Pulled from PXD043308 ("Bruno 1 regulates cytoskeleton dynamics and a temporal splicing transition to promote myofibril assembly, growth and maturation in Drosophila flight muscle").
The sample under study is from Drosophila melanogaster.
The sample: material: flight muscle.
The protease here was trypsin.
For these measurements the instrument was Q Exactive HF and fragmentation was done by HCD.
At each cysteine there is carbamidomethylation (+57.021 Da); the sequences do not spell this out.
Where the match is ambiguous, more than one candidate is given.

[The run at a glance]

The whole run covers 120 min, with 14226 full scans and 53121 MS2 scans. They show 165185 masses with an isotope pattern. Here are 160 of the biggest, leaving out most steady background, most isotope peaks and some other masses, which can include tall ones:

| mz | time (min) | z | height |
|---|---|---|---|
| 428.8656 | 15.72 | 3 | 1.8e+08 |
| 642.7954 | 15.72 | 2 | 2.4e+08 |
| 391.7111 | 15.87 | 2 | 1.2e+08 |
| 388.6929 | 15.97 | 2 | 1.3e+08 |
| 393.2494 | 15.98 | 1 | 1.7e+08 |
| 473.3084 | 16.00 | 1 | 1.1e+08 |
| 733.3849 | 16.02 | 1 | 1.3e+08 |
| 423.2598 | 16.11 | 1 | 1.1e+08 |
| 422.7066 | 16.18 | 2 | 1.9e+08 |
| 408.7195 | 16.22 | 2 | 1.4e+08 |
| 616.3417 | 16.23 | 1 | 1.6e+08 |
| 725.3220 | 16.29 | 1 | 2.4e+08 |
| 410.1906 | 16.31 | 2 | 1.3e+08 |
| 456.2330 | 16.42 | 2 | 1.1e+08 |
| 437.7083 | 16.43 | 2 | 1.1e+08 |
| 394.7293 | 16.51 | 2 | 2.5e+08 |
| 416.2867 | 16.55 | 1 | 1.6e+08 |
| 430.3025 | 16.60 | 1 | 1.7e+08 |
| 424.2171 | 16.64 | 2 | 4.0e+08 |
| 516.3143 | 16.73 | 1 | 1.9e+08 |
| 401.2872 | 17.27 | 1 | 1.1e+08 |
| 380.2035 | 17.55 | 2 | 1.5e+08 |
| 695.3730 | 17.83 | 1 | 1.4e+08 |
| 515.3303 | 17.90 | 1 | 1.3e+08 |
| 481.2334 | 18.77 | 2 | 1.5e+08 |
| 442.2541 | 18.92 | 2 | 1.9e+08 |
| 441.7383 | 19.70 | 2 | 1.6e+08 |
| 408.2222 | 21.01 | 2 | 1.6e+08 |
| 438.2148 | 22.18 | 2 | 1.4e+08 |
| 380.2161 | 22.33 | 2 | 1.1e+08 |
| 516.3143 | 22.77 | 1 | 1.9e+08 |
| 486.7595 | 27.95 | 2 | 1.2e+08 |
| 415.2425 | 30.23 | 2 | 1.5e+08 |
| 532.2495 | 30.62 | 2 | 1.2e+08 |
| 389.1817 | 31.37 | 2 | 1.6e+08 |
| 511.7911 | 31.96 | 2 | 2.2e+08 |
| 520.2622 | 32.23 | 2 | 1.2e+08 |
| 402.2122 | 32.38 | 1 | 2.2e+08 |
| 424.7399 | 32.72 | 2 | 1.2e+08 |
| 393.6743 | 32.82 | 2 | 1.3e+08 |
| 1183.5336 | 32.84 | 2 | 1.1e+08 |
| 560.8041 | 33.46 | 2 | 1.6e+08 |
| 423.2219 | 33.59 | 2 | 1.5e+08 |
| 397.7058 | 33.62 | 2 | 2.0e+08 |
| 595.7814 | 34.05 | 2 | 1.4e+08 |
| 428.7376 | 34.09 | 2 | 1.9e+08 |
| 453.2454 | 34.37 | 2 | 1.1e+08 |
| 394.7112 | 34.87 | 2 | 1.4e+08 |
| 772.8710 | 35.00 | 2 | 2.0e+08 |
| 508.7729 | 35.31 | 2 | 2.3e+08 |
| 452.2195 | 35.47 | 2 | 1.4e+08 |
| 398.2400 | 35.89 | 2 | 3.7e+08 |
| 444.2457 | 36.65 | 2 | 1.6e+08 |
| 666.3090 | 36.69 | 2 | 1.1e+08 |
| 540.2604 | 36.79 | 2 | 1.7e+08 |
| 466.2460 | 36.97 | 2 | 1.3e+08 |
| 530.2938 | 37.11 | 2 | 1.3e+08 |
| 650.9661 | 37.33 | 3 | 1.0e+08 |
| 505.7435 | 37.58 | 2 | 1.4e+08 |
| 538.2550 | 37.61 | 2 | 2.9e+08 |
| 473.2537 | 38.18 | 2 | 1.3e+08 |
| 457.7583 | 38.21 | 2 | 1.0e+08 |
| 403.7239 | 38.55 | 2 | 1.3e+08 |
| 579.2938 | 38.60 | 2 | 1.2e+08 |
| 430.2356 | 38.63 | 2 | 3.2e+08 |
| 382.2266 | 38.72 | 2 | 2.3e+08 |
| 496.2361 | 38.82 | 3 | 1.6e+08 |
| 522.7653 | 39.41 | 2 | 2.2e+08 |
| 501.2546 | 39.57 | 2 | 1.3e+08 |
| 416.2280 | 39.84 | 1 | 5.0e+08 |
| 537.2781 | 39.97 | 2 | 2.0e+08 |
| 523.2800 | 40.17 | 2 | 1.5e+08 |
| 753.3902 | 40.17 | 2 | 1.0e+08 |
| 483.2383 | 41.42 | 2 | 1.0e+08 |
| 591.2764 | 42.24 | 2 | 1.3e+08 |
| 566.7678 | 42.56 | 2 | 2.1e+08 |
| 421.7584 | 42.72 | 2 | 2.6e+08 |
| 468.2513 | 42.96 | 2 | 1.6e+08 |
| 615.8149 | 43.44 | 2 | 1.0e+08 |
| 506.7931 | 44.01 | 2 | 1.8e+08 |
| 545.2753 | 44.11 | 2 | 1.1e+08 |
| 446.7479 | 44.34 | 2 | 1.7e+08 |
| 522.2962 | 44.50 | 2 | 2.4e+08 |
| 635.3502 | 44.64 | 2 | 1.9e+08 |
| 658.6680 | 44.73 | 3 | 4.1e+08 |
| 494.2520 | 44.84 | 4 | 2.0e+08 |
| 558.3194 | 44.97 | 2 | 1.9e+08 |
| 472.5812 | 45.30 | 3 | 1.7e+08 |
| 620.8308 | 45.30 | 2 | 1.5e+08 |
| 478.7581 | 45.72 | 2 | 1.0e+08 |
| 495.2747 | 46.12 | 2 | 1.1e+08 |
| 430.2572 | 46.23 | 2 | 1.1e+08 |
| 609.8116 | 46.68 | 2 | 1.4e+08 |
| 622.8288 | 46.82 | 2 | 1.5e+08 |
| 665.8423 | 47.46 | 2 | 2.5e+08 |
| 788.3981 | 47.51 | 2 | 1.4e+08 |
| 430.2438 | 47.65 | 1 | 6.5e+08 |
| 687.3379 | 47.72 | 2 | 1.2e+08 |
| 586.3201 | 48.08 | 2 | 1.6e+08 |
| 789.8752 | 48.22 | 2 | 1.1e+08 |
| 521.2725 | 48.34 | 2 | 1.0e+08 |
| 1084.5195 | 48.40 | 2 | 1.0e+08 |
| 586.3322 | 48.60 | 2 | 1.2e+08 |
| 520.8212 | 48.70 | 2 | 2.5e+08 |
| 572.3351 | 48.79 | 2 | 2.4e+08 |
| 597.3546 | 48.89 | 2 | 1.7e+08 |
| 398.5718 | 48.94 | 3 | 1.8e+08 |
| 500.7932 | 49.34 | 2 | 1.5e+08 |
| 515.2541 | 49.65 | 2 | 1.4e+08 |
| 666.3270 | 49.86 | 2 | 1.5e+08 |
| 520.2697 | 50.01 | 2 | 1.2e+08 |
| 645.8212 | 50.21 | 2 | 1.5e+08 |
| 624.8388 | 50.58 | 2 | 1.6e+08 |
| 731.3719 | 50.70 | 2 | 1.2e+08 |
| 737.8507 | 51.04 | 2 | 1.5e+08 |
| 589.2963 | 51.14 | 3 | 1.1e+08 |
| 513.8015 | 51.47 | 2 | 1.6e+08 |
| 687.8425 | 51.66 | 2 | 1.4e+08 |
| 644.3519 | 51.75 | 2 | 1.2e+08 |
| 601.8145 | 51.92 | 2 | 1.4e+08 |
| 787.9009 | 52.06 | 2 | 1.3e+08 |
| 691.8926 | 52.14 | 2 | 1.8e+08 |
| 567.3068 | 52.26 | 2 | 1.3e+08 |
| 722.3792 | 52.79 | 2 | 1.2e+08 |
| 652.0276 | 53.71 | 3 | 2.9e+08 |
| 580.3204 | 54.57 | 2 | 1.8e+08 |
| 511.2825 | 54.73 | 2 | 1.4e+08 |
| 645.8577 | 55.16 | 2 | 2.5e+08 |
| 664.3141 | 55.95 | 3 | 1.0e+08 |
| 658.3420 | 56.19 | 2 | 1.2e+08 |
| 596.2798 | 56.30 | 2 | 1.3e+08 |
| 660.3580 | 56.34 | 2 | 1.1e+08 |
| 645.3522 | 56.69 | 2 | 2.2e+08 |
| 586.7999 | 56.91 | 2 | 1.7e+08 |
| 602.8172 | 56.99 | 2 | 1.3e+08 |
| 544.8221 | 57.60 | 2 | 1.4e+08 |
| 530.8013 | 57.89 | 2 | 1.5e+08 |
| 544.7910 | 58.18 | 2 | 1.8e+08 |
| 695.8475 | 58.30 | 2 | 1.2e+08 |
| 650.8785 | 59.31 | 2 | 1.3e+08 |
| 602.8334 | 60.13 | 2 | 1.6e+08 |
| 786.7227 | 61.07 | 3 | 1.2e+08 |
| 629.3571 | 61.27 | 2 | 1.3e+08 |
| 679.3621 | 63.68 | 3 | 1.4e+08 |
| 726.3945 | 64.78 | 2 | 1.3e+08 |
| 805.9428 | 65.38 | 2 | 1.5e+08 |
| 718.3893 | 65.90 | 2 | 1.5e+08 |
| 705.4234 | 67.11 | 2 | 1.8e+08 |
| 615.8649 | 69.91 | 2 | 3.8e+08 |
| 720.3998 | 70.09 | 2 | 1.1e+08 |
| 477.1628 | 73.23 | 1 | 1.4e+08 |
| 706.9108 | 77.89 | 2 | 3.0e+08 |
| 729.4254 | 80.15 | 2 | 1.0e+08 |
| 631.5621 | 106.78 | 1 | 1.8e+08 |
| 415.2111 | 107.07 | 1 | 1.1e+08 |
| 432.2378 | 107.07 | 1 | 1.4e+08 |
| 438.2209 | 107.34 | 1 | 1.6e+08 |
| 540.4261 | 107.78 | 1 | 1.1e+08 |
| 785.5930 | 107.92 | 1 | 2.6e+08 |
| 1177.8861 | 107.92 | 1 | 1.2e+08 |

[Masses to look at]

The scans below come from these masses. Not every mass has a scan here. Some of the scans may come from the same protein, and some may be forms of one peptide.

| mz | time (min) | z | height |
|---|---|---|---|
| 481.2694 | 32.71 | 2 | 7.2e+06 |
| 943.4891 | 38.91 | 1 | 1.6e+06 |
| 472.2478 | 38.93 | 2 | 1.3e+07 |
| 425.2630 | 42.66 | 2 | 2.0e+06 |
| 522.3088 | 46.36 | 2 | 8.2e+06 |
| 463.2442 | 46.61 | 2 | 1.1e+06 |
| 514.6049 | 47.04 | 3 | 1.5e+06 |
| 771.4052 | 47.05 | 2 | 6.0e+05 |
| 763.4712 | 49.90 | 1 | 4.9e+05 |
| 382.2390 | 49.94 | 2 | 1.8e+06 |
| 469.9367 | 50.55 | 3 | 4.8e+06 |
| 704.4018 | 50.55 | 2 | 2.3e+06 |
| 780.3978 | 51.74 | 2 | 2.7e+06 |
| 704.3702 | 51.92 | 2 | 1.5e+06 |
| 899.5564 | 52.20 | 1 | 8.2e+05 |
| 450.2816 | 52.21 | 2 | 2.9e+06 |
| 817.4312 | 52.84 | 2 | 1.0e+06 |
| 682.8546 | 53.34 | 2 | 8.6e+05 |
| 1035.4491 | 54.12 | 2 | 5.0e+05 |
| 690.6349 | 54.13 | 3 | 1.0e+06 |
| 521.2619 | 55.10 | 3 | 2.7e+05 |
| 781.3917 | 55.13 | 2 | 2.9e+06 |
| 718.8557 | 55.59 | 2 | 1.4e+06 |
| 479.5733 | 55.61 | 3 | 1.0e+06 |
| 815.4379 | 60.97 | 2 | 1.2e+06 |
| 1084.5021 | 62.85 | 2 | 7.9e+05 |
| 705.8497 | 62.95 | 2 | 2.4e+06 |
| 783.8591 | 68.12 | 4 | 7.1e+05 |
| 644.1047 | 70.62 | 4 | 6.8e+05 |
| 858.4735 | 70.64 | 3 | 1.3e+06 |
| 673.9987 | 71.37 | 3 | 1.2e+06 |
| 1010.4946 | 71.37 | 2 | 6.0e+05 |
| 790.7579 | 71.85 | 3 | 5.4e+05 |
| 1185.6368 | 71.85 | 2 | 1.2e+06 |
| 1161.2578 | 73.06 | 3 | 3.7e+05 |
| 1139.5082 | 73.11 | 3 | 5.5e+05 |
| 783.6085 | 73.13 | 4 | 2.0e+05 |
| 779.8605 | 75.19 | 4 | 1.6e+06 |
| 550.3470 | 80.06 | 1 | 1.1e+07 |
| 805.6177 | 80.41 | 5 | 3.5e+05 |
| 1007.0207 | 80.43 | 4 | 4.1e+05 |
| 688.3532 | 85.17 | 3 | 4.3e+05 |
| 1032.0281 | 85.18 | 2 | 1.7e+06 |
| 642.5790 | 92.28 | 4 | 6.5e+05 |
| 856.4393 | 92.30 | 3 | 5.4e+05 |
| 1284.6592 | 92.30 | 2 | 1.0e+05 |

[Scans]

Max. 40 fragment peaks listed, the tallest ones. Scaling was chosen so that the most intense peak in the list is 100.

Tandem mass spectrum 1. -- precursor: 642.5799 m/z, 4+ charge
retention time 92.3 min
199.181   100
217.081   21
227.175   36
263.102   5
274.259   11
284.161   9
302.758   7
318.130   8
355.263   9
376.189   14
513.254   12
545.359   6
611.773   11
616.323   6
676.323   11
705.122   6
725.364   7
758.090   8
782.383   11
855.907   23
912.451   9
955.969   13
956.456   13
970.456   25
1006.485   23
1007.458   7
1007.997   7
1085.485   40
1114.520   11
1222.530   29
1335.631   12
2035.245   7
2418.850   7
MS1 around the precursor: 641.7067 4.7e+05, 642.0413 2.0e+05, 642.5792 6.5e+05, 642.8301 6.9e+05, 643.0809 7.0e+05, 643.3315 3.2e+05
ID: LILSETSIFDILHDFFYHSNR, 0.99
Peak annotations: {"376.19": "y3", "513.25": "y4", "676.32": "y5", "970.46": "y7", "1085.49": "y8", "1222.53": "y9", "611.77": "y9^2+", "1335.63": "y10", "782.38": "y12^2+", "855.91": "y13^2+", "912.45": "y14^2+", "955.97": "y15^2+", "1006.49": "y16^2+", "1114.52": "y18^2+", "227.18": "b2", "199.18": "a2", "217.08": "internal-SE", "263.10": "internal-FD", "318.13": "internal-SET"}

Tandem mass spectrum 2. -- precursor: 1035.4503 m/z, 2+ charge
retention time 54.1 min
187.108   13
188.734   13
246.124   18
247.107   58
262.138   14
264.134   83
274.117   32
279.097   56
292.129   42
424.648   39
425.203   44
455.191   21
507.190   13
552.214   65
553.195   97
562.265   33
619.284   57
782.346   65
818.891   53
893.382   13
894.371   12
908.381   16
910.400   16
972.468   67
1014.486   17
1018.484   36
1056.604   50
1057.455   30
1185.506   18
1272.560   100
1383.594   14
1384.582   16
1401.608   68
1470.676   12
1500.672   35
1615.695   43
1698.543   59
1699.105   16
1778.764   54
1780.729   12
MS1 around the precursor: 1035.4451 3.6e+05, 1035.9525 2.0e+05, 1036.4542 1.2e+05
ID: QYYDVESQFQYGHYDK, 0.99
Peak annotations: {"262.14": "y2", "425.20": "y3", "562.27": "y4", "619.28": "y5", "782.35": "y6", "910.40": "y7", "1272.56": "y10", "1401.61": "y11", "1500.67": "y12", "1615.70": "y13", "1778.76": "y14", "292.13": "b2", "455.19": "b3", "893.38": "y7-NH3", "1383.59": "y11-H2O", "1384.58": "y11-NH3", "274.12": "b2-H2O", "552.21": "b4-H2O", "553.20": "b4-NH3", "264.13": "a2", "279.10": "internal-YD"}

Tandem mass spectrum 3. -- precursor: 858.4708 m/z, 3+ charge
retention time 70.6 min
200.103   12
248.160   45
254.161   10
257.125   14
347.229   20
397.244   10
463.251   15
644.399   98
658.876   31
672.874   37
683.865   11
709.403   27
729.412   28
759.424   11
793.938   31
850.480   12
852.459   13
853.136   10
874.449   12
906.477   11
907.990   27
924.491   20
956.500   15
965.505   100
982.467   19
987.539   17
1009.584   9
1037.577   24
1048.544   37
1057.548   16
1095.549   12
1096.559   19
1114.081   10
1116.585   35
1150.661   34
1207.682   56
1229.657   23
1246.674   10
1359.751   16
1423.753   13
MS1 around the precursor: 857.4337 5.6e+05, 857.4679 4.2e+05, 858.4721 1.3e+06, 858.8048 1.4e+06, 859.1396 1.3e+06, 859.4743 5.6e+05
ID: RPGAVLDAGSLLGHLELDDPSLVTK, 0.99
Peak annotations: {"248.16": "y2", "347.23": "y3", "644.40": "y6", "759.42": "y7", "874.45": "y8", "987.54": "y9", "1116.59": "y10", "1229.66": "y11", "683.87": "y12^2+", "1423.75": "y13", "254.16": "b2", "709.40": "b7", "924.49": "b10", "1037.58": "b11", "1150.66": "b12", "1207.68": "b13", "672.87": "b14^2+", "729.41": "b15^2+", "793.94": "b16^2+", "850.48": "b17^2+", "907.99": "b18^2+", "965.51": "b19^2+", "1057.55": "b21^2+", "1114.08": "b22^2+", "906.48": "b10-H2O", "956.50": "b19-H2O^2+", "1048.54": "b21-H2O^2+", "1009.58": "a11", "852.46": "parent-H2O^3+", "397.24": "internal-PSLV"}

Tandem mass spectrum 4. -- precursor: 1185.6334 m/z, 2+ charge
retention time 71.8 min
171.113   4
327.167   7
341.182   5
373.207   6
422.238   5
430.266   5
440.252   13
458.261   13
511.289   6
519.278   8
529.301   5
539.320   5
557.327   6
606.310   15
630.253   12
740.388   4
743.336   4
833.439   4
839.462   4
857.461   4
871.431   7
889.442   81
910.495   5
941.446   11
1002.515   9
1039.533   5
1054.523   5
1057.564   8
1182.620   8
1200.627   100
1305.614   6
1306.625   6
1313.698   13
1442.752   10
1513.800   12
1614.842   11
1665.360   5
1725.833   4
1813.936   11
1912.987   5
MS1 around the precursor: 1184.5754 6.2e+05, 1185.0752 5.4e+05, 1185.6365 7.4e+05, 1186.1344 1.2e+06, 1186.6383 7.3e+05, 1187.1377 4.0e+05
ID: VASSIVAQTAEIPTLPWSGSDLK, 0.99
Peak annotations: {"519.28": "y5", "606.31": "y6", "889.44": "y8", "1002.52": "y9", "1200.63": "y11", "1313.70": "y12", "1442.75": "y13", "1513.80": "y14", "1614.84": "y15", "1813.94": "y17", "1912.99": "y18", "171.11": "b2", "458.26": "b5", "557.33": "b6", "857.46": "b9", "1057.56": "b11", "871.43": "y8-H2O", "1182.62": "y11-H2O", "327.17": "b4-H2O", "440.25": "b5-H2O", "539.32": "b6-H2O", "839.46": "b9-H2O", "910.50": "b10-H2O", "1039.53": "b11-H2O", "430.27": "a5", "630.25": "internal-PWSGSD"}

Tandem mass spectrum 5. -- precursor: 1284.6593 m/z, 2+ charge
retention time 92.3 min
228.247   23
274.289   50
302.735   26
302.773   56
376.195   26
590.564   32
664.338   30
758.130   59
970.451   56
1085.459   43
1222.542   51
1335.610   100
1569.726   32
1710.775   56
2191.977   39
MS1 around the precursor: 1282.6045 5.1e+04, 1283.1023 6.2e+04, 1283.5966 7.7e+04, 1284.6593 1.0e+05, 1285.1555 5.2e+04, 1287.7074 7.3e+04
ID: LILSETSIFDILHDFFYHSNR selected as M+1, 0.90
Peak annotations: {"376.20": "y3", "970.45": "y7", "1085.46": "y8", "1222.54": "y9", "1335.61": "y10", "1710.78": "y13"}

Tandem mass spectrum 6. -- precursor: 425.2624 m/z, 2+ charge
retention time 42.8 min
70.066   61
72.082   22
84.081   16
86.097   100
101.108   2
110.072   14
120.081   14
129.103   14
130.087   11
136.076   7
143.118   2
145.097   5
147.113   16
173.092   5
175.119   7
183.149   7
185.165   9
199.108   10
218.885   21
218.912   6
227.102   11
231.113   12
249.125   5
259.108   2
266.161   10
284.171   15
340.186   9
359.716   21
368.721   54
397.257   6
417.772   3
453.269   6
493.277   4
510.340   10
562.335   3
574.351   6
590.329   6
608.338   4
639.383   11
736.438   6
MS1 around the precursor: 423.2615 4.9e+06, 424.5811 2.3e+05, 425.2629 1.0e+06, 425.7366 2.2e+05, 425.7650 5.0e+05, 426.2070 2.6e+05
ID: LPELLHK, 0.99
Peak annotations: {"147.11": "y1", "284.17": "y2", "397.26": "y3", "510.34": "y4", "639.38": "y5", "736.44": "y6", "368.72": "y6^2+", "340.19": "b3", "453.27": "b4", "129.10": "y1-H2O", "130.09": "y1-NH3", "266.16": "y2-H2O", "359.72": "y6-H2O^2+", "183.15": "a2", "199.11": "internal-PE-CO", "227.10": "internal-PE", "493.28": "internal-ELLH", "590.33": "internal-PELLH", "70.07": "imm P", "84.08": "imm K-NH3", "86.10": "imm L/I", "101.11": "imm K", "110.07": "imm H"}

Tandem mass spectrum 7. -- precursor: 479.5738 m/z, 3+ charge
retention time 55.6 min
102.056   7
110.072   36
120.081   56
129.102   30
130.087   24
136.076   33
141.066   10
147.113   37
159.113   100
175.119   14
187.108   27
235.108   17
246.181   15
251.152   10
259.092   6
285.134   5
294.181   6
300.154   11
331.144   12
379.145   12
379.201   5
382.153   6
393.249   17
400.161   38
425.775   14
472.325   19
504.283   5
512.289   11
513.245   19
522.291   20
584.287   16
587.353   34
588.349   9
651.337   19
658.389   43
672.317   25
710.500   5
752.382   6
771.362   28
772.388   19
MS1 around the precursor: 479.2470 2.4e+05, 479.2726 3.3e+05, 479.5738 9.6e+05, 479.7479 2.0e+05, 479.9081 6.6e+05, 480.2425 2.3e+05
ID: DFHIATTEEFVK, 0.99
Peak annotations: {"147.11": "y1", "246.18": "y2", "393.25": "y3", "522.29": "y4", "651.34": "y5", "752.38": "y6", "400.16": "b3", "513.25": "b4", "584.29": "b5", "129.10": "y1-H2O", "130.09": "y1-NH3", "504.28": "y4-H2O", "382.15": "b3-H2O", "235.11": "a2", "251.15": "internal-HI", "259.09": "internal-EE", "285.13": "internal-FH", "102.06": "imm E", "110.07": "imm H", "120.08": "imm F"}

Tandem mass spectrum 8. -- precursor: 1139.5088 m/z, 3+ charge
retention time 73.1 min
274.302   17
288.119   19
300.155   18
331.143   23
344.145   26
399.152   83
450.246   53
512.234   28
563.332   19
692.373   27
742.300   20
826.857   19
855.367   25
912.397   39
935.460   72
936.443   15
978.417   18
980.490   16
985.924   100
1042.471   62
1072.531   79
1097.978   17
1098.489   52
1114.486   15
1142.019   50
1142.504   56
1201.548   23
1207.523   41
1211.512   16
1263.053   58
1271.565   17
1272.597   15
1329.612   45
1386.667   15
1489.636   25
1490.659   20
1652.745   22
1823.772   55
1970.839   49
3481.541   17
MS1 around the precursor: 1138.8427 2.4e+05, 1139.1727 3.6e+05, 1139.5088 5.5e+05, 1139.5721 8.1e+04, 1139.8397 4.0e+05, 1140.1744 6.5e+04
ID: ETGELDDLQMAQIFGNYCQEHNEELFQR selected as M+2, 0.99
Peak annotations: {"450.25": "y3", "563.33": "y4", "692.37": "y5", "935.46": "y7", "1072.53": "y8", "1201.55": "y9", "1329.61": "y10", "1489.64": "y11", "1652.75": "y12", "826.86": "y12^2+", "1823.77": "y14", "912.40": "y14^2+", "1970.84": "y15", "985.92": "y15^2+", "1042.47": "y16^2+", "1142.02": "y18^2+", "1207.52": "y19^2+", "1271.57": "y20^2+", "288.12": "b3", "1097.98": "y17-NH3^2+", "1263.05": "y20-NH3^2+", "1490.66": "y24-H2O^2+", "399.15": "b4-H2O", "512.23": "b5-H2O", "742.30": "b7-H2O", "855.37": "b8-H2O", "1114.49": "b10-H2O", "300.16": "internal-GEL", "331.14": "internal-QMA", "344.15": "internal-LDD", "1098.49": "y17-NH3^2+ isotope"}

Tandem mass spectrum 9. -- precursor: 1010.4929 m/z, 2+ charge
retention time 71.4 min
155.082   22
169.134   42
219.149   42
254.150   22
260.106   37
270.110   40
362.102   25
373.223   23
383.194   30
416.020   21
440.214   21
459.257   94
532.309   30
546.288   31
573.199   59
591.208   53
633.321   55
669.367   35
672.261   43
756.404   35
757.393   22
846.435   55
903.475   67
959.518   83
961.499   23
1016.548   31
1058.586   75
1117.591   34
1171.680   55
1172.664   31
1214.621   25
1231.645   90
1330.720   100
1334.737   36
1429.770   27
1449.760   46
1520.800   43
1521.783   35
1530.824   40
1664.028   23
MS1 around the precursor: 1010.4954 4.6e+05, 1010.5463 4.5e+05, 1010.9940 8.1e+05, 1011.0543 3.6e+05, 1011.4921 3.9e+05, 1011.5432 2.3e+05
ID: DDMQTVVNTIFSHSQVAK, 0.99
Peak annotations: {"532.31": "y5", "669.37": "y6", "756.40": "y7", "903.48": "y8", "1016.55": "y9", "1117.59": "y10", "1231.65": "y11", "1330.72": "y12", "1429.77": "y13", "1530.82": "y14", "362.10": "b3", "591.21": "b5", "1214.62": "y11-NH3", "757.39": "y14-NH3^2+", "573.20": "b5-H2O", "672.26": "b6-H2O", "260.11": "internal-MQ"}
Another precursor seems to contribute: VFGPVADYLVINVSSPNTK, 2+, precursor 1010.55. Ions: y4 459.26, y5 546.29, y6 633.32, y8 846.44, y9 959.52, y10 1058.59, y12 1334.74, y13 1449.76, y14 1520.80

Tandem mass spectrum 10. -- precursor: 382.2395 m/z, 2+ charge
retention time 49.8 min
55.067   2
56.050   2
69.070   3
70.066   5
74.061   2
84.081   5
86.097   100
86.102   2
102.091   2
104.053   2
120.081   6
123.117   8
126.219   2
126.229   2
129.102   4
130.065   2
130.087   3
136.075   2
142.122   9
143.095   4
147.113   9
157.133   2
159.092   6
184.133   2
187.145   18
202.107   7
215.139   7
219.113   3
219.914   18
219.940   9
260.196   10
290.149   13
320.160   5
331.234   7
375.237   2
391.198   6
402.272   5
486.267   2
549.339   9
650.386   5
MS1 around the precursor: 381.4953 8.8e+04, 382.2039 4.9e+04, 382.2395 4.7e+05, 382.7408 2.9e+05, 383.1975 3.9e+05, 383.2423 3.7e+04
ID: ITFAALK, 0.99
Peak annotations: {"147.11": "y1", "260.20": "y2", "331.23": "y3", "402.27": "y4", "549.34": "y5", "650.39": "y6", "215.14": "b2", "129.10": "y1-H2O", "130.09": "y1-NH3", "486.27": "b5-H2O", "187.15": "a2", "219.11": "internal-FA", "290.15": "internal-FAA", "320.16": "internal-TFA", "391.20": "internal-TFAA", "74.06": "imm T", "84.08": "imm K-NH3", "86.10": "imm L/I", "120.08": "imm F"}

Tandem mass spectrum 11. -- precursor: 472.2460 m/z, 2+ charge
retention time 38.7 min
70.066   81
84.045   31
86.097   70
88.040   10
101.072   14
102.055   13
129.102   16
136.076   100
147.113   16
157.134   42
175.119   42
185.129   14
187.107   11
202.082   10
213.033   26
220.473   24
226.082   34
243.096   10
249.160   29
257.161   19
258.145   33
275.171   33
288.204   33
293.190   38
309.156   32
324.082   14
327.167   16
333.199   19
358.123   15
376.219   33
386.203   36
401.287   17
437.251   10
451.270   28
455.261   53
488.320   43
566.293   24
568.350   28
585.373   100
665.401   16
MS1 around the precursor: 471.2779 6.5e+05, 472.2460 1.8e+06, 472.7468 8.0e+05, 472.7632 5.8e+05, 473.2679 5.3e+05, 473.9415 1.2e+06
ID: ENDPSLLR, 0.99
Peak annotations: {"175.12": "y1", "288.20": "y2", "401.29": "y3", "488.32": "y4", "585.37": "y5", "293.19": "y5^2+", "568.35": "y5-NH3", "226.08": "b2-H2O", "102.06": "a1", "70.07": "imm P", "84.05": "imm E-H2O", "86.10": "imm L/I", "88.04": "imm D"}

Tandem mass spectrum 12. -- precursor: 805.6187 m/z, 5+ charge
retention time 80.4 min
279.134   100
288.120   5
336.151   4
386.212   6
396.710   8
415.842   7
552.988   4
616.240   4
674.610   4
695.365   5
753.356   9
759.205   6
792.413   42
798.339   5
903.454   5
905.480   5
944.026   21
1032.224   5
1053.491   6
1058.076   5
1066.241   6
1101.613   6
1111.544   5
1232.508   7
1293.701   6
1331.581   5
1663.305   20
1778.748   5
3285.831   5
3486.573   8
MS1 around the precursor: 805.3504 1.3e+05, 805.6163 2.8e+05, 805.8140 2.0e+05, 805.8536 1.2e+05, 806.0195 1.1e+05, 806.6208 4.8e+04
ID: AYTSYELTCLQHLELSGGLPLVHFQFLLPTAHPNR selected as M+1, 0.55
Peak annotations: {"386.21": "y3", "695.37": "y6", "792.41": "y7", "396.71": "y7^2+", "905.48": "y8", "1293.70": "y11", "944.03": "y16^2+", "1032.22": "y27^3+", "336.15": "b3"}

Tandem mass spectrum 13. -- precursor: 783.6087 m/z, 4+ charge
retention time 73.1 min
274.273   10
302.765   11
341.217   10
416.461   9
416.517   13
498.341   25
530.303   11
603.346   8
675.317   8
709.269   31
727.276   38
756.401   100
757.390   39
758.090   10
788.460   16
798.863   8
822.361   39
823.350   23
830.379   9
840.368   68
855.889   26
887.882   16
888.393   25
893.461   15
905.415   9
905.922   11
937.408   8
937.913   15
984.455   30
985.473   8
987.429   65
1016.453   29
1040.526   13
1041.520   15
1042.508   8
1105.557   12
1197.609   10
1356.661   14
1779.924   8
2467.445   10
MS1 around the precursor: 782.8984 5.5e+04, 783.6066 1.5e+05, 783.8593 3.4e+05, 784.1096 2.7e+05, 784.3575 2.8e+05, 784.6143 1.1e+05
ID: HNQMESIFLSAVDM(ox)YGHDFHPENLQR, 0.90
Peak annotations: {"530.30": "y4", "756.40": "y6", "893.46": "y7", "1040.53": "y8", "675.32": "y11^2+", "830.38": "y13^2+", "887.88": "y14^2+", "937.41": "y15^2+", "1016.45": "y17^2+", "727.28": "b6", "840.37": "b7", "987.43": "b8", "855.89": "y14-CH4SO^2+", "905.42": "y15-CH4SO^2+", "984.46": "y17-CH4SO^2+", "709.27": "b6-H2O", "822.36": "b7-H2O", "823.35": "b7-NH3", "905.92": "y15-CH4SO^2+ isotope", "937.91": "y15^2+ isotope", "1041.52": "y8 isotope"}

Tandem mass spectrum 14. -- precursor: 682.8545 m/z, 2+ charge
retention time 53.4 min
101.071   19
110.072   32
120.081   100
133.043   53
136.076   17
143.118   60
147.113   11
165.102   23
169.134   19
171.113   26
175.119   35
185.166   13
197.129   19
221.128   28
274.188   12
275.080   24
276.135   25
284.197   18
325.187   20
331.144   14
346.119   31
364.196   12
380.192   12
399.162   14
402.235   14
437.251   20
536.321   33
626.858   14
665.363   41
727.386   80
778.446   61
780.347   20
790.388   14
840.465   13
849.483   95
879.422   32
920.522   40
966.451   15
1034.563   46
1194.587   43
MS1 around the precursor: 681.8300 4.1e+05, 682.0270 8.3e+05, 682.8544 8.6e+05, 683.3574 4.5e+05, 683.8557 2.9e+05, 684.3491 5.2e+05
ID: AVCNAALEVYVR, 0.99
Peak annotations: {"175.12": "y1", "274.19": "y2", "437.25": "y3", "536.32": "y4", "665.36": "y5", "778.45": "y6", "849.48": "y7", "920.52": "y8", "1034.56": "y9", "1194.59": "y10", "171.11": "b2", "331.14": "b3", "143.12": "a2", "275.08": "internal-CN", "346.12": "internal-CNA", "133.04": "imm C(cam)", "136.08": "imm Y"}

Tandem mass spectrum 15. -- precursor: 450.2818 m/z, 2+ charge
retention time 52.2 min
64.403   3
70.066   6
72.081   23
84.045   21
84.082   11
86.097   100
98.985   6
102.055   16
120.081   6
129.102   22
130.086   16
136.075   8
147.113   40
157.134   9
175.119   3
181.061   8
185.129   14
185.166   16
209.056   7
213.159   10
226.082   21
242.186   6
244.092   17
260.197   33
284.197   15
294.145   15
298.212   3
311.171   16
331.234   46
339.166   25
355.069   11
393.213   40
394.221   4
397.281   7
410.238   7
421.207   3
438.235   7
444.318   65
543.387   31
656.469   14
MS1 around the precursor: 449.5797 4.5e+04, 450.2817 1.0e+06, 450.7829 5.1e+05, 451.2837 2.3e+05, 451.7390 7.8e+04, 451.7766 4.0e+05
ID: ENLVIALK, 0.99
Peak annotations: {"147.11": "y1", "260.20": "y2", "331.23": "y3", "444.32": "y4", "543.39": "y5", "656.47": "y6", "244.09": "b2", "129.10": "y1-H2O", "130.09": "y1-NH3", "242.19": "y2-H2O", "226.08": "b2-H2O", "339.17": "b3-H2O", "438.24": "b4-H2O", "102.06": "a1", "157.13": "internal-IA-CO", "185.13": "internal-IA", "185.17": "internal-LV-CO", "213.16": "internal-LV", "284.20": "internal-VIA", "298.21": "internal-IAL", "397.28": "internal-LVIA", "72.08": "imm V", "84.05": "imm E-H2O", "84.08": "imm K-NH3", "86.10": "imm L/I"}

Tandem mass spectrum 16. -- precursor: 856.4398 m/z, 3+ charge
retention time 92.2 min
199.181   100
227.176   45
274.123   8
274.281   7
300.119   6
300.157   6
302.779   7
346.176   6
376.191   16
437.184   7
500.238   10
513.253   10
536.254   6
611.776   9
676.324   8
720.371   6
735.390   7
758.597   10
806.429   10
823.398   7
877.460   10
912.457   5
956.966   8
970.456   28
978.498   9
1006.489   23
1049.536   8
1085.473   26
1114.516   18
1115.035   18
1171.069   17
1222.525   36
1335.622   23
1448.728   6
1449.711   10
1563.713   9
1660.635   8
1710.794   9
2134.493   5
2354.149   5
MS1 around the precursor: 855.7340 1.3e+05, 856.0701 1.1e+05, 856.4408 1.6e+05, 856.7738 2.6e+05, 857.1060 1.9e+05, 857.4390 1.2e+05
Same neutral mass as scan 1, in a different charge state and at about the same time. Shared peaks include that scan's y7, y8, y9, y9^2+, y10, y14^2+, y16^2+ and y18^2+.
ID: LILSETSIFDILHDFFYHSNR, 0.99
Peak annotations: {"376.19": "y3", "513.25": "y4", "676.32": "y5", "823.40": "y6", "970.46": "y7", "1085.47": "y8", "1222.53": "y9", "611.78": "y9^2+", "1335.62": "y10", "1448.73": "y11", "1563.71": "y12", "1710.79": "y13", "912.46": "y14^2+", "1006.49": "y16^2+", "1114.52": "y18^2+", "1171.07": "y19^2+", "227.18": "b2", "199.18": "a2"}
Another precursor seems to contribute: LCYVALDFEQEM(ox)ATAAASTSLEK, 3+, precursor 855.40. Ions: b2 274.12, b3 437.18, b4 536.25, y7 735.39, y8 806.43, y9 877.46

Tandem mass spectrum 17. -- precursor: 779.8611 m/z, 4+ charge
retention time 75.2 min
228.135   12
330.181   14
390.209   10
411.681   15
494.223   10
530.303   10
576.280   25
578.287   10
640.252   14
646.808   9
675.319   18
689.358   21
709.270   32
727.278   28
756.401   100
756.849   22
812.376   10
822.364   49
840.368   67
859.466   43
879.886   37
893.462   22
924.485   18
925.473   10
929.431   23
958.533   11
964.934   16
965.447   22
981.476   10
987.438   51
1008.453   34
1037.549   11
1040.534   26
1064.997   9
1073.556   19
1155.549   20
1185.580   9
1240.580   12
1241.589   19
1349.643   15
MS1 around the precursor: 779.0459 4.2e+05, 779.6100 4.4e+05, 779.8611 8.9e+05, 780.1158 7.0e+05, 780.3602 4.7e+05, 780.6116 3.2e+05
ID: HNQMESIFLSAVDMYGHDFHPENLQR selected as M+1, 0.99
Peak annotations: {"530.30": "y4", "330.18": "y5^2+", "756.40": "y6", "893.46": "y7", "1040.53": "y8", "1155.55": "y9", "578.29": "y9^2+", "646.81": "y10^2+", "1349.64": "y11", "675.32": "y11^2+", "756.85": "y12^2+", "822.36": "y13^2+", "879.89": "y14^2+", "929.43": "y15^2+", "964.93": "y16^2+", "1008.45": "y17^2+", "1065.00": "y18^2+", "640.25": "b5", "727.28": "b6", "840.37": "b7", "987.44": "b8", "494.22": "b8^2+", "709.27": "b6-H2O", "411.68": "b7-H2O^2+", "1240.58": "b11-H2O", "812.38": "a7", "228.14": "internal-NL", "1241.59": "b11-H2O isotope"}

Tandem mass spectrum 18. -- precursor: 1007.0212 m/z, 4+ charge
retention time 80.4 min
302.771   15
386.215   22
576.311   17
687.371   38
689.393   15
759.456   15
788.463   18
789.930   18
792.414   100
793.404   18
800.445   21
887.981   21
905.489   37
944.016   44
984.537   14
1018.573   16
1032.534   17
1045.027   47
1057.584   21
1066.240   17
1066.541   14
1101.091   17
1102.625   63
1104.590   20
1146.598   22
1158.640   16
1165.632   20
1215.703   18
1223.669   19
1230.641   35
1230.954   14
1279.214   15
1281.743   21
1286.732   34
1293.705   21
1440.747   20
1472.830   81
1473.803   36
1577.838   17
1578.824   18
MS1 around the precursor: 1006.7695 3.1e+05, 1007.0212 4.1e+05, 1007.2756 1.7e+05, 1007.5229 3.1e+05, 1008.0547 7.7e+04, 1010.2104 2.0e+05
ID: AYTSYELTCLQHLELSGGLPLVHFQFLLPTAHPNR selected as M+2, 0.85
Peak annotations: {"386.22": "y3", "792.41": "y7", "905.49": "y8", "1018.57": "y9", "1165.63": "y10", "1293.71": "y11", "1440.75": "y12", "1577.84": "y13", "944.02": "y16^2+", "1057.58": "y19^2+", "1101.09": "y20^2+", "1146.60": "y30^3+"}

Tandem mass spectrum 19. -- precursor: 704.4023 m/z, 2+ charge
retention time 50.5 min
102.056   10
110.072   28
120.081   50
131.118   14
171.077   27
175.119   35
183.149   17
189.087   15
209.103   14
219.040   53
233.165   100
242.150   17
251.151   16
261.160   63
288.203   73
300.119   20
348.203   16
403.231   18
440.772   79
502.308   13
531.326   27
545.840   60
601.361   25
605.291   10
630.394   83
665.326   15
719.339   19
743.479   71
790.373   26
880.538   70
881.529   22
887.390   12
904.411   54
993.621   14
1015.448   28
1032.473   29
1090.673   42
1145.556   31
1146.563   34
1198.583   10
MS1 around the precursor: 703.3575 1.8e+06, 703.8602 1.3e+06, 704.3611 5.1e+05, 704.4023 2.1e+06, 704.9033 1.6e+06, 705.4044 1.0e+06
ID: STEPIHIVSVAVR, 0.99
Peak annotations: {"175.12": "y1", "531.33": "y5", "630.39": "y6", "743.48": "y7", "880.54": "y8", "440.77": "y8^2+", "993.62": "y9", "1090.67": "y10", "545.84": "y10^2+", "189.09": "b2", "665.33": "b6", "601.36": "y11-H2O^2+", "171.08": "b2-H2O", "300.12": "b3-H2O", "251.15": "internal-IH", "348.20": "internal-PIH", "102.06": "imm E", "110.07": "imm H"}
Another precursor seems to contribute: FIIQNANSDDLR, 2+, precursor 703.36. Ions: b2 261.16, y2 288.20, y3 403.23, y5 605.29, y7 790.37, y8 904.41, y9 1032.47, y10 1145.56

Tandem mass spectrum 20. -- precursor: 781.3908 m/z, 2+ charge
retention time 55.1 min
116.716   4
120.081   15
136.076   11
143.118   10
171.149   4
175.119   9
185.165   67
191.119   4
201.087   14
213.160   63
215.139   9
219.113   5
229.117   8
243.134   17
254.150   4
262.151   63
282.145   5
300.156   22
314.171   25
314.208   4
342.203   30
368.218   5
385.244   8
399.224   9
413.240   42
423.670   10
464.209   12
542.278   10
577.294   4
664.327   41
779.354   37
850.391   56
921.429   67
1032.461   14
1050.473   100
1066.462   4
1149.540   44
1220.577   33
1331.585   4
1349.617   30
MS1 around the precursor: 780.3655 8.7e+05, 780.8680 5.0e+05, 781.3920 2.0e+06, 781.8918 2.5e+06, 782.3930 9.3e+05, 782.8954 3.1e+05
ID: VLEAVEAADSISDSR, 0.99
Peak annotations: {"175.12": "y1", "262.15": "y2", "464.21": "y4", "577.29": "y5", "664.33": "y6", "779.35": "y7", "850.39": "y8", "921.43": "y9", "1050.47": "y10", "1149.54": "y11", "1220.58": "y12", "1349.62": "y13", "213.16": "b2", "342.20": "b3", "413.24": "b4", "1032.46": "y10-H2O", "185.17": "a2", "314.21": "a3", "385.24": "a4", "201.09": "internal-EA", "215.14": "internal-LE-CO", "229.12": "internal-VE", "243.13": "internal-LE", "282.15": "internal-EAV-H2O", "300.16": "internal-EAV", "314.17": "internal-LEA"}

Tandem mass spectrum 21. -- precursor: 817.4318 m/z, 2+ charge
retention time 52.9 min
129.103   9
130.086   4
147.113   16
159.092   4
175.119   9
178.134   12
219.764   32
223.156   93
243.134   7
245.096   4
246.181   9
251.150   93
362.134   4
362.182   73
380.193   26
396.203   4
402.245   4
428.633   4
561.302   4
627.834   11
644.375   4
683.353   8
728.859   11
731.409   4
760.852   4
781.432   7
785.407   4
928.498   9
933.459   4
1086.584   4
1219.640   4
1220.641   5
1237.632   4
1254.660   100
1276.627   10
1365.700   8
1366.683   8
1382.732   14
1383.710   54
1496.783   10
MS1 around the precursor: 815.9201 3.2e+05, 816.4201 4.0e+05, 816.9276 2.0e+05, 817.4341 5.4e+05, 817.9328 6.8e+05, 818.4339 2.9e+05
ID: HLEPASAFHLELNR, 0.90
Peak annotations: {"175.12": "y1", "402.25": "y3", "644.38": "y5", "781.43": "y6", "928.50": "y7", "1254.66": "y11", "627.83": "y11^2+", "1383.71": "y12", "1496.78": "y13", "251.15": "b2", "380.19": "b3", "1237.63": "y11-NH3", "1365.70": "y12-H2O", "1366.68": "y12-NH3", "683.35": "y12-H2O^2+", "362.18": "b3-H2O", "223.16": "a2", "243.13": "internal-LE"}

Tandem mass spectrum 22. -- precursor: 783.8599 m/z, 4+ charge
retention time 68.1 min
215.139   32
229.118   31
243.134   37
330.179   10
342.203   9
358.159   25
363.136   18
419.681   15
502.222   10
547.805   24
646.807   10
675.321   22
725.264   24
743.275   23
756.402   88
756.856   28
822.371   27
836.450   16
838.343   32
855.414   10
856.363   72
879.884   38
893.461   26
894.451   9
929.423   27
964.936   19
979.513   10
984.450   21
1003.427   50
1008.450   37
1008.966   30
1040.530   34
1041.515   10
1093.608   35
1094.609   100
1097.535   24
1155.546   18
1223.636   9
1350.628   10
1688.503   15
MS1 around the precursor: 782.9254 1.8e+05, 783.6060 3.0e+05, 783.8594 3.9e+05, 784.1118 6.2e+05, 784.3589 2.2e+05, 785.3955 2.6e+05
ID: HNQM(ox)ESIFLSAVDMYGHDFHPENLQR selected as M+1, 0.99
Peak annotations: {"330.18": "y5^2+", "756.40": "y6", "893.46": "y7", "1040.53": "y8", "1155.55": "y9", "646.81": "y10^2+", "675.32": "y11^2+", "756.86": "y12^2+", "822.37": "y13^2+", "879.88": "y14^2+", "929.42": "y15^2+", "964.94": "y16^2+", "1008.45": "y17^2+", "743.28": "b6", "856.36": "b7", "1003.43": "b8", "502.22": "b8^2+", "363.14": "b3-NH3", "725.26": "b6-H2O", "838.34": "b7-H2O", "419.68": "b7-H2O^2+"}

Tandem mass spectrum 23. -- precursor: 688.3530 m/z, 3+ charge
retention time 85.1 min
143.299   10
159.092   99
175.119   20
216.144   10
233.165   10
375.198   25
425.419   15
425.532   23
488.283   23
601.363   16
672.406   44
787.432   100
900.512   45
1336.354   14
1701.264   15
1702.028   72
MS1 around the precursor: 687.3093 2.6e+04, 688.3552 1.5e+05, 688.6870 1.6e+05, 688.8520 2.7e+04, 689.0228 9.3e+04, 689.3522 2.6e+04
ID: FLDNSIDTAWLDALIAER, 0.90
Peak annotations: {"175.12": "y1", "375.20": "y3", "488.28": "y4", "601.36": "y5", "672.41": "y6", "787.43": "y7", "900.51": "y8", "233.17": "a2", "159.09": "imm W"}

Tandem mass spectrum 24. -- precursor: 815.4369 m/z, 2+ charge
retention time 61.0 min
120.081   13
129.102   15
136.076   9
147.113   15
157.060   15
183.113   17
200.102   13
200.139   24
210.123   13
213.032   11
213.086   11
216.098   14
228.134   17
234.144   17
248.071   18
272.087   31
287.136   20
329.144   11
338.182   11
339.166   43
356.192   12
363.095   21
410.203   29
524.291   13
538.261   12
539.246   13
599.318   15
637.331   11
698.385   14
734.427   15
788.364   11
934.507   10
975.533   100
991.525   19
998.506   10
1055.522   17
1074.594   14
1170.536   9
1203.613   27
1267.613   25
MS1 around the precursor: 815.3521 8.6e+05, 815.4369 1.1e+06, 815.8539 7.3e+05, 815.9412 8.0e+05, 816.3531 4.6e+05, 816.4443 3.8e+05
ID: QVQAEVPGSPIFVMK, 0.99
Peak annotations: {"147.11": "y1", "524.29": "y4", "734.43": "y6", "975.53": "y9", "1074.59": "y10", "228.13": "b2", "356.19": "b3", "129.10": "y1-H2O", "210.12": "b2-H2O", "338.18": "b3-H2O", "339.17": "b3-NH3", "410.20": "b4-NH3", "538.26": "b5-H2O", "539.25": "b5-NH3", "637.33": "b6-H2O", "200.14": "a2", "200.10": "internal-QA", "329.14": "internal-QAE", "599.32": "internal-PGSPIF", "120.08": "imm F"}
Another precursor seems to contribute: SCDPDGPLMM(ox)YISK, 2+, precursor 815.35. Ions: y2 234.14, b2 248.07, b3 363.10, y6 788.36, y8 998.51, y9 1055.52

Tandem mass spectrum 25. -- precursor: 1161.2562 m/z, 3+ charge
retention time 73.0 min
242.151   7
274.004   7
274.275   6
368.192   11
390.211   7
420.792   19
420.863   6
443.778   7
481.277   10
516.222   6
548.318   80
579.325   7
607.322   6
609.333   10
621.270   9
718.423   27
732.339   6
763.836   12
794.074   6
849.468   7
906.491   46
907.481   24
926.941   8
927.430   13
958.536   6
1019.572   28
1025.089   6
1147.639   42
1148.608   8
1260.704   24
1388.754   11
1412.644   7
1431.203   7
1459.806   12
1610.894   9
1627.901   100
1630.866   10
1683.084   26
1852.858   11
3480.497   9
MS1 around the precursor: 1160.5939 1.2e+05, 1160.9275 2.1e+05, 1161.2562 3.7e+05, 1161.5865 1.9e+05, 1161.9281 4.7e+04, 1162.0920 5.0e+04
ID: LQVEHPCTEM(ox)VADVNLPAAQLQIGMGIPLYR selected as M+2, 0.85
Peak annotations: {"548.32": "y4", "718.42": "y6", "849.47": "y7", "906.49": "y8", "1019.57": "y9", "1147.64": "y10", "1260.70": "y11", "1459.81": "y13", "1627.90": "y15", "242.15": "b2", "607.32": "b5", "621.27": "b10^2+", "763.84": "b13^2+", "1852.86": "b16", "926.94": "b16^2+", "1610.89": "y15-NH3", "579.33": "a5", "368.19": "internal-PAAQ", "481.28": "internal-PAAQL", "609.33": "internal-PAAQLQ"}

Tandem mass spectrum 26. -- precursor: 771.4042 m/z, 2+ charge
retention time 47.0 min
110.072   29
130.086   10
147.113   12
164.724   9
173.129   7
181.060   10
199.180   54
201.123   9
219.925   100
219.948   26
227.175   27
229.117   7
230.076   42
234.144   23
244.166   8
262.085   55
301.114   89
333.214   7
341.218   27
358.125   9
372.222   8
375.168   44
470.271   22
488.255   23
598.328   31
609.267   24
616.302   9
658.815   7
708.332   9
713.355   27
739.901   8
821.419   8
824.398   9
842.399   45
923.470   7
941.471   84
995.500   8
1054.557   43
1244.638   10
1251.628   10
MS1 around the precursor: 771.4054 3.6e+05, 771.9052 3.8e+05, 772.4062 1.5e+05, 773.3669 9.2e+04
ID: LINM(ox)IVEDGAHVSK, 0.99
Peak annotations: {"147.11": "y1", "234.14": "y2", "333.21": "y3", "470.27": "y4", "598.33": "y6", "713.36": "y7", "842.40": "y8", "941.47": "y9", "1054.56": "y10", "227.18": "b2", "341.22": "b3", "488.26": "b4", "130.09": "y1-NH3", "824.40": "y8-H2O", "923.47": "y9-H2O", "1251.63": "y12-CH4SO", "199.18": "a2", "201.12": "internal-VE-CO", "229.12": "internal-VE", "262.09": "internal-NM(ox)", "375.17": "internal-INM(ox)", "110.07": "imm H"}

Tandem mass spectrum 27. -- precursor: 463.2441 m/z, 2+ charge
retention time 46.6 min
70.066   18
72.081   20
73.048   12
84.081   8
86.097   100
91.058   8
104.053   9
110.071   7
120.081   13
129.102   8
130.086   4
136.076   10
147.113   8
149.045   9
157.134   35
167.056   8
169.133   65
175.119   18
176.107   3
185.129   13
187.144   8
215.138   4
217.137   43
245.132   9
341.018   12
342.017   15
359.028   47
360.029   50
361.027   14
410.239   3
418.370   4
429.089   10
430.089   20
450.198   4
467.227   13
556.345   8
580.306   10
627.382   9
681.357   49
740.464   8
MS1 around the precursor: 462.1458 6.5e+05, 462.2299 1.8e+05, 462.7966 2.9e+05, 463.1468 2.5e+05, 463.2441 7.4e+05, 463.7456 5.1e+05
ID: LMTLYER, 0.98
Peak annotations: {"175.12": "y1", "467.23": "y3", "580.31": "y4", "681.36": "y5", "245.13": "b2", "450.20": "y3-NH3", "217.14": "a2", "86.10": "imm L/I", "104.05": "imm M", "136.08": "imm Y"}

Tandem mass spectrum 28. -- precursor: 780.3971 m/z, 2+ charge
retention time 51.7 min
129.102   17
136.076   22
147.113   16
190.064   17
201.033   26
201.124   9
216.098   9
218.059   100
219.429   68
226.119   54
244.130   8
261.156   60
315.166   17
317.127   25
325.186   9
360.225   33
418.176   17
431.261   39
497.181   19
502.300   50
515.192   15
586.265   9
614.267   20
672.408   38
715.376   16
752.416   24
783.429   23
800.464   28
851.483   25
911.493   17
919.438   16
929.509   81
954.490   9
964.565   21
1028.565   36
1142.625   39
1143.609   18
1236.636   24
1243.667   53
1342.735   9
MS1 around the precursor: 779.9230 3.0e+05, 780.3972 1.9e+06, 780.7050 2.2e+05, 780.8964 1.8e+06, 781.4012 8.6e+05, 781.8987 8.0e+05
ID: GCVTNVEQGLAAVNK, 0.99
Peak annotations: {"147.11": "y1", "261.16": "y2", "360.23": "y3", "431.26": "y4", "502.30": "y5", "672.41": "y7", "800.46": "y8", "929.51": "y9", "1142.63": "y11", "1243.67": "y12", "1342.74": "y13", "218.06": "b2", "317.13": "b3", "418.18": "b4", "129.10": "y1-H2O", "244.13": "y2-NH3", "911.49": "y9-H2O", "515.19": "b5-NH3", "614.27": "b6-NH3", "190.06": "a2", "201.12": "internal-VT", "216.10": "internal-TN", "315.17": "internal-VTN"}

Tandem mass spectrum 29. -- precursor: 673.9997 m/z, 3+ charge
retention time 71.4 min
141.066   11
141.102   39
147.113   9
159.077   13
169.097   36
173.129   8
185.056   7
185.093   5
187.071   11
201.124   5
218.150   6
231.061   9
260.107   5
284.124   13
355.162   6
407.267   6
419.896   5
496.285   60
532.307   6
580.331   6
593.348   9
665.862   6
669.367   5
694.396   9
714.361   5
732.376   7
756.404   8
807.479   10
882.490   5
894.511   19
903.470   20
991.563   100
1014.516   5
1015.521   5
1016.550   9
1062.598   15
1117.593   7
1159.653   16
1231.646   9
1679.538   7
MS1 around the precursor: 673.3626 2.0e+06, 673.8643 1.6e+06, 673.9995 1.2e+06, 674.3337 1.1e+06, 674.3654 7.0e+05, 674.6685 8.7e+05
Same neutral mass as scan 9, at another charge and at about the same time. Shared peaks include that scan's y5, y6, y7, y8, y9, y10 and y11.
ID: DDMQTVVNTIFSHSQVAK, 0.99
Peak annotations: {"147.11": "y1", "218.15": "y2", "532.31": "y5", "669.37": "y6", "756.40": "y7", "903.47": "y8", "1016.55": "y9", "1117.59": "y10", "1231.65": "y11", "665.86": "y12^2+", "231.06": "b2", "201.12": "y2-NH3"}
Another precursor seems to contribute: GEPAPSLTWFLK, 2+, precursor 673.36. Ions: b2 187.07, b3 284.12, b4 355.16, y3 407.27, y4 593.35, y5 694.40, y6 807.48, y7 894.51, y8 991.56, y9 1062.60, y10 1159.65

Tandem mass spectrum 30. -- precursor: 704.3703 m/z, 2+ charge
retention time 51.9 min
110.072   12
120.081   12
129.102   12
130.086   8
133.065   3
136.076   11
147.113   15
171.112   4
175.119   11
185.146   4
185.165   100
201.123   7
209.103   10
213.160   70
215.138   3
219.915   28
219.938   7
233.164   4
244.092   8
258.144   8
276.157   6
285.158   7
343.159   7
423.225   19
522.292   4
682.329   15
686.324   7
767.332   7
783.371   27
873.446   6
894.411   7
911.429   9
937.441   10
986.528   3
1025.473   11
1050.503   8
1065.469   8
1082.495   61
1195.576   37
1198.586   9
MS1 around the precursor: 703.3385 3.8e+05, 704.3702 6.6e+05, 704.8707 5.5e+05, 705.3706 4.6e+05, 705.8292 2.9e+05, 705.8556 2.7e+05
ID: IVIGNQTCVFEK, 0.99
Peak annotations: {"147.11": "y1", "276.16": "y2", "423.23": "y3", "522.29": "y4", "682.33": "y5", "783.37": "y6", "911.43": "y7", "1025.47": "y8", "1082.50": "y9", "1195.58": "y10", "213.16": "b2", "129.10": "y1-H2O", "130.09": "y1-NH3", "258.14": "y2-H2O", "894.41": "y7-NH3", "1065.47": "y9-NH3", "185.17": "a2", "171.11": "internal-IG", "285.16": "internal-IGN", "120.08": "imm F"}

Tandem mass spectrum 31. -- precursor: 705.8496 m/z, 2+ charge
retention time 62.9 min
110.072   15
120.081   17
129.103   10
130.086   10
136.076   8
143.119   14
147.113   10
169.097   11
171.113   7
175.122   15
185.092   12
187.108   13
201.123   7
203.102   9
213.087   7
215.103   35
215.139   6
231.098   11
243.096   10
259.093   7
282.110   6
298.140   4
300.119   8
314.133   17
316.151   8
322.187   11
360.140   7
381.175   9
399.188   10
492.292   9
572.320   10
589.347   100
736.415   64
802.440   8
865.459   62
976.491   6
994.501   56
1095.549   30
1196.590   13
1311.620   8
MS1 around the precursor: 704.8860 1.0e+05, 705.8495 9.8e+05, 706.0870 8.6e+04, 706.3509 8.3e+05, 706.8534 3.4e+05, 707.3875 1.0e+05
ID: VDTTEEFPGLFR, 0.99
Peak annotations: {"175.12": "y1", "322.19": "y2", "492.29": "y4", "589.35": "y5", "736.42": "y6", "865.46": "y7", "994.50": "y8", "1095.55": "y9", "1196.59": "y10", "1311.62": "y11", "215.10": "b2", "316.15": "b3", "572.32": "y5-NH3", "976.49": "y8-H2O", "298.14": "b3-H2O", "399.19": "b4-H2O", "187.11": "a2", "143.12": "internal-GL-CO", "171.11": "internal-GL", "185.09": "internal-TT-H2O", "203.10": "internal-TT", "213.09": "internal-TE-H2O", "231.10": "internal-TE", "259.09": "internal-EE", "360.14": "internal-TEE", "120.08": "imm F"}

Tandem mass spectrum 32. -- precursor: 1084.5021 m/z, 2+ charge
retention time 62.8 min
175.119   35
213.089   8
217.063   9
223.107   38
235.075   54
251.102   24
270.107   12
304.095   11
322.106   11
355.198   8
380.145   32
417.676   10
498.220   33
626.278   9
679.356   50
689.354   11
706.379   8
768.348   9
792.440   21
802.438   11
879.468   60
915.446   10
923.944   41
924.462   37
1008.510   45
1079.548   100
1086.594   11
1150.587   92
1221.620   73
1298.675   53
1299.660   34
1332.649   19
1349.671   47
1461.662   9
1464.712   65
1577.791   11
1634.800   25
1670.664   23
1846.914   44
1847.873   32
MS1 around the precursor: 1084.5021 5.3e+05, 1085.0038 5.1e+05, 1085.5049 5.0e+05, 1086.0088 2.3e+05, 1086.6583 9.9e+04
ID: M(ox)SSPDGLDQAAAESLGNSFVR, 0.99
Peak annotations: {"175.12": "y1", "679.36": "y6", "792.44": "y7", "879.47": "y8", "1008.51": "y9", "1079.55": "y10", "1150.59": "y11", "1221.62": "y12", "1349.67": "y13", "1464.71": "y14", "1577.79": "y15", "1634.80": "y16", "923.94": "y18^2+", "235.08": "b2", "322.11": "b3", "1332.65": "y13-NH3", "915.45": "y18-NH3^2+", "217.06": "b2-H2O", "304.10": "b3-H2O", "213.09": "internal-PD", "270.11": "internal-PDG", "498.22": "internal-PDGLD", "626.28": "internal-PDGLDQ"}

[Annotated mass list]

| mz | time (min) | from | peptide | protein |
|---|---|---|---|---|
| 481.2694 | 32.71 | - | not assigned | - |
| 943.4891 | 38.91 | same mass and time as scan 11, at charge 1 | ENDPSLLR | Acc |
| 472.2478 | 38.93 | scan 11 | ENDPSLLR | Acc |
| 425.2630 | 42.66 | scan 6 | LPELLHK | Acc |
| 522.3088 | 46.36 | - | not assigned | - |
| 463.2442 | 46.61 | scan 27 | LMTLYER | Acc |
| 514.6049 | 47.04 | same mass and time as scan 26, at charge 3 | LINM(ox)IVEDGAHVSK | Acc |
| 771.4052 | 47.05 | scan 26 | LINM(ox)IVEDGAHVSK | Acc |
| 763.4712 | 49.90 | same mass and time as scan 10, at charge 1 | ITFAALK | Acc |
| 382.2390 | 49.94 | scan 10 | ITFAALK | Acc |
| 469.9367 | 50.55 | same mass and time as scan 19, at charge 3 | STEPIHIVSVAVR | Acc |
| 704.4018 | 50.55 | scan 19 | STEPIHIVSVAVR | Acc |
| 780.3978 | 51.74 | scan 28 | GCVTNVEQGLAAVNK | Acc |
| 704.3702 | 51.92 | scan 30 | IVIGNQTCVFEK | Acc |
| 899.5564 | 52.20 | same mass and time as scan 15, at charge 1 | ENLVIALK | Acc |
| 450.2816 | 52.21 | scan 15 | ENLVIALK | Acc |
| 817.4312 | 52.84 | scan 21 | HLEPASAFHLELNR | Acc |
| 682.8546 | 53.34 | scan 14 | AVCNAALEVYVR | Acc |
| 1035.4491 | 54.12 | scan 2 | QYYDVESQFQYGHYDK | Acc |
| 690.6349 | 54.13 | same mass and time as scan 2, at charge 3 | QYYDVESQFQYGHYDK | Acc |
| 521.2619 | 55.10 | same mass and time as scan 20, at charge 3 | VLEAVEAADSISDSR | Acc |
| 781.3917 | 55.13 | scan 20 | VLEAVEAADSISDSR | Acc |
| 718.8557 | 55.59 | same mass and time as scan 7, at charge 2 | DFHIATTEEFVK | Acc |
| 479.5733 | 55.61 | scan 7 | DFHIATTEEFVK | Acc |
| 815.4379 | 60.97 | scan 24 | QVQAEVPGSPIFVMK | Acc |
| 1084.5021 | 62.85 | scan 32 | M(ox)SSPDGLDQAAAESLGNSFVR | Acc |
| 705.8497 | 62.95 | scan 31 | VDTTEEFPGLFR | Acc |
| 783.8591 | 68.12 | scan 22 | HNQM(ox)ESIFLSAVDMYGHDFHPENLQR selected as M+1 | Acc |
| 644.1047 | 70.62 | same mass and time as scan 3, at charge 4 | RPGAVLDAGSLLGHLELDDPSLVTK | Acc |
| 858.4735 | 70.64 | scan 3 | RPGAVLDAGSLLGHLELDDPSLVTK | Acc |
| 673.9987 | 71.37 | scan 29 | DDMQTVVNTIFSHSQVAK | Acc |
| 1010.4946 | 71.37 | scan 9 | DDMQTVVNTIFSHSQVAK | Acc |
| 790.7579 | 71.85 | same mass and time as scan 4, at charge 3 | VASSIVAQTAEIPTLPWSGSDLK | Acc |
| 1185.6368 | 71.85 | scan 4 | VASSIVAQTAEIPTLPWSGSDLK | Acc |
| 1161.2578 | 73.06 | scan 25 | LQVEHPCTEM(ox)VADVNLPAAQLQIGMGIPLYR selected as M+2 | Acc |
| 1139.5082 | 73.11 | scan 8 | ETGELDDLQMAQIFGNYCQEHNEELFQR selected as M+2 | Acc |
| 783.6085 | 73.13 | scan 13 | HNQMESIFLSAVDM(ox)YGHDFHPENLQR | Acc |
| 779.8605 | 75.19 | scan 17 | HNQMESIFLSAVDMYGHDFHPENLQR selected as M+1 | Acc |
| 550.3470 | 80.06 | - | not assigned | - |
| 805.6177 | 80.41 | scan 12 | AYTSYELTCLQHLELSGGLPLVHFQFLLPTAHPNR selected as M+1 (uncertain) | Acc, if the peptide is right |
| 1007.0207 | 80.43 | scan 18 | AYTSYELTCLQHLELSGGLPLVHFQFLLPTAHPNR selected as M+2 | Acc |
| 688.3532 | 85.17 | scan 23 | FLDNSIDTAWLDALIAER | Acc |
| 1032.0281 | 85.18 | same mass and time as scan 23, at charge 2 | FLDNSIDTAWLDALIAER | Acc |
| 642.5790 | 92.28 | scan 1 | LILSETSIFDILHDFFYHSNR | Acc |
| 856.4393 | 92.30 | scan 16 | LILSETSIFDILHDFFYHSNR | Acc |
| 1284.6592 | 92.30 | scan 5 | LILSETSIFDILHDFFYHSNR selected as M+1 | Acc |

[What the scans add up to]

- Scans 1, 2, 3, 4, 5, 6, 7, 8, 9, 10, 11, 13, 14, 15, 16, 17, 18, 19, 20, 21, 22, 23, 24, 25, 26, 27, 28, 29, 30, 31 and 32: 26 peptides of Acetyl-CoA carboxylase, isoform A (Acc, A1Z784). These scans cover residues 241-252, 360-366, 386-408, 426-440, 461-487, 579-609, 709-716, 740-757, 873-892, 899-912, 941-965, 1057-1063, 1129-1144, 1155-1172, 1233-1291, 1293-1327, 1332-1352, 1389-1403, 1427-1467, 1472-1478 and 1502-1515 of its 2482 residues. Scan 12 may belong here too.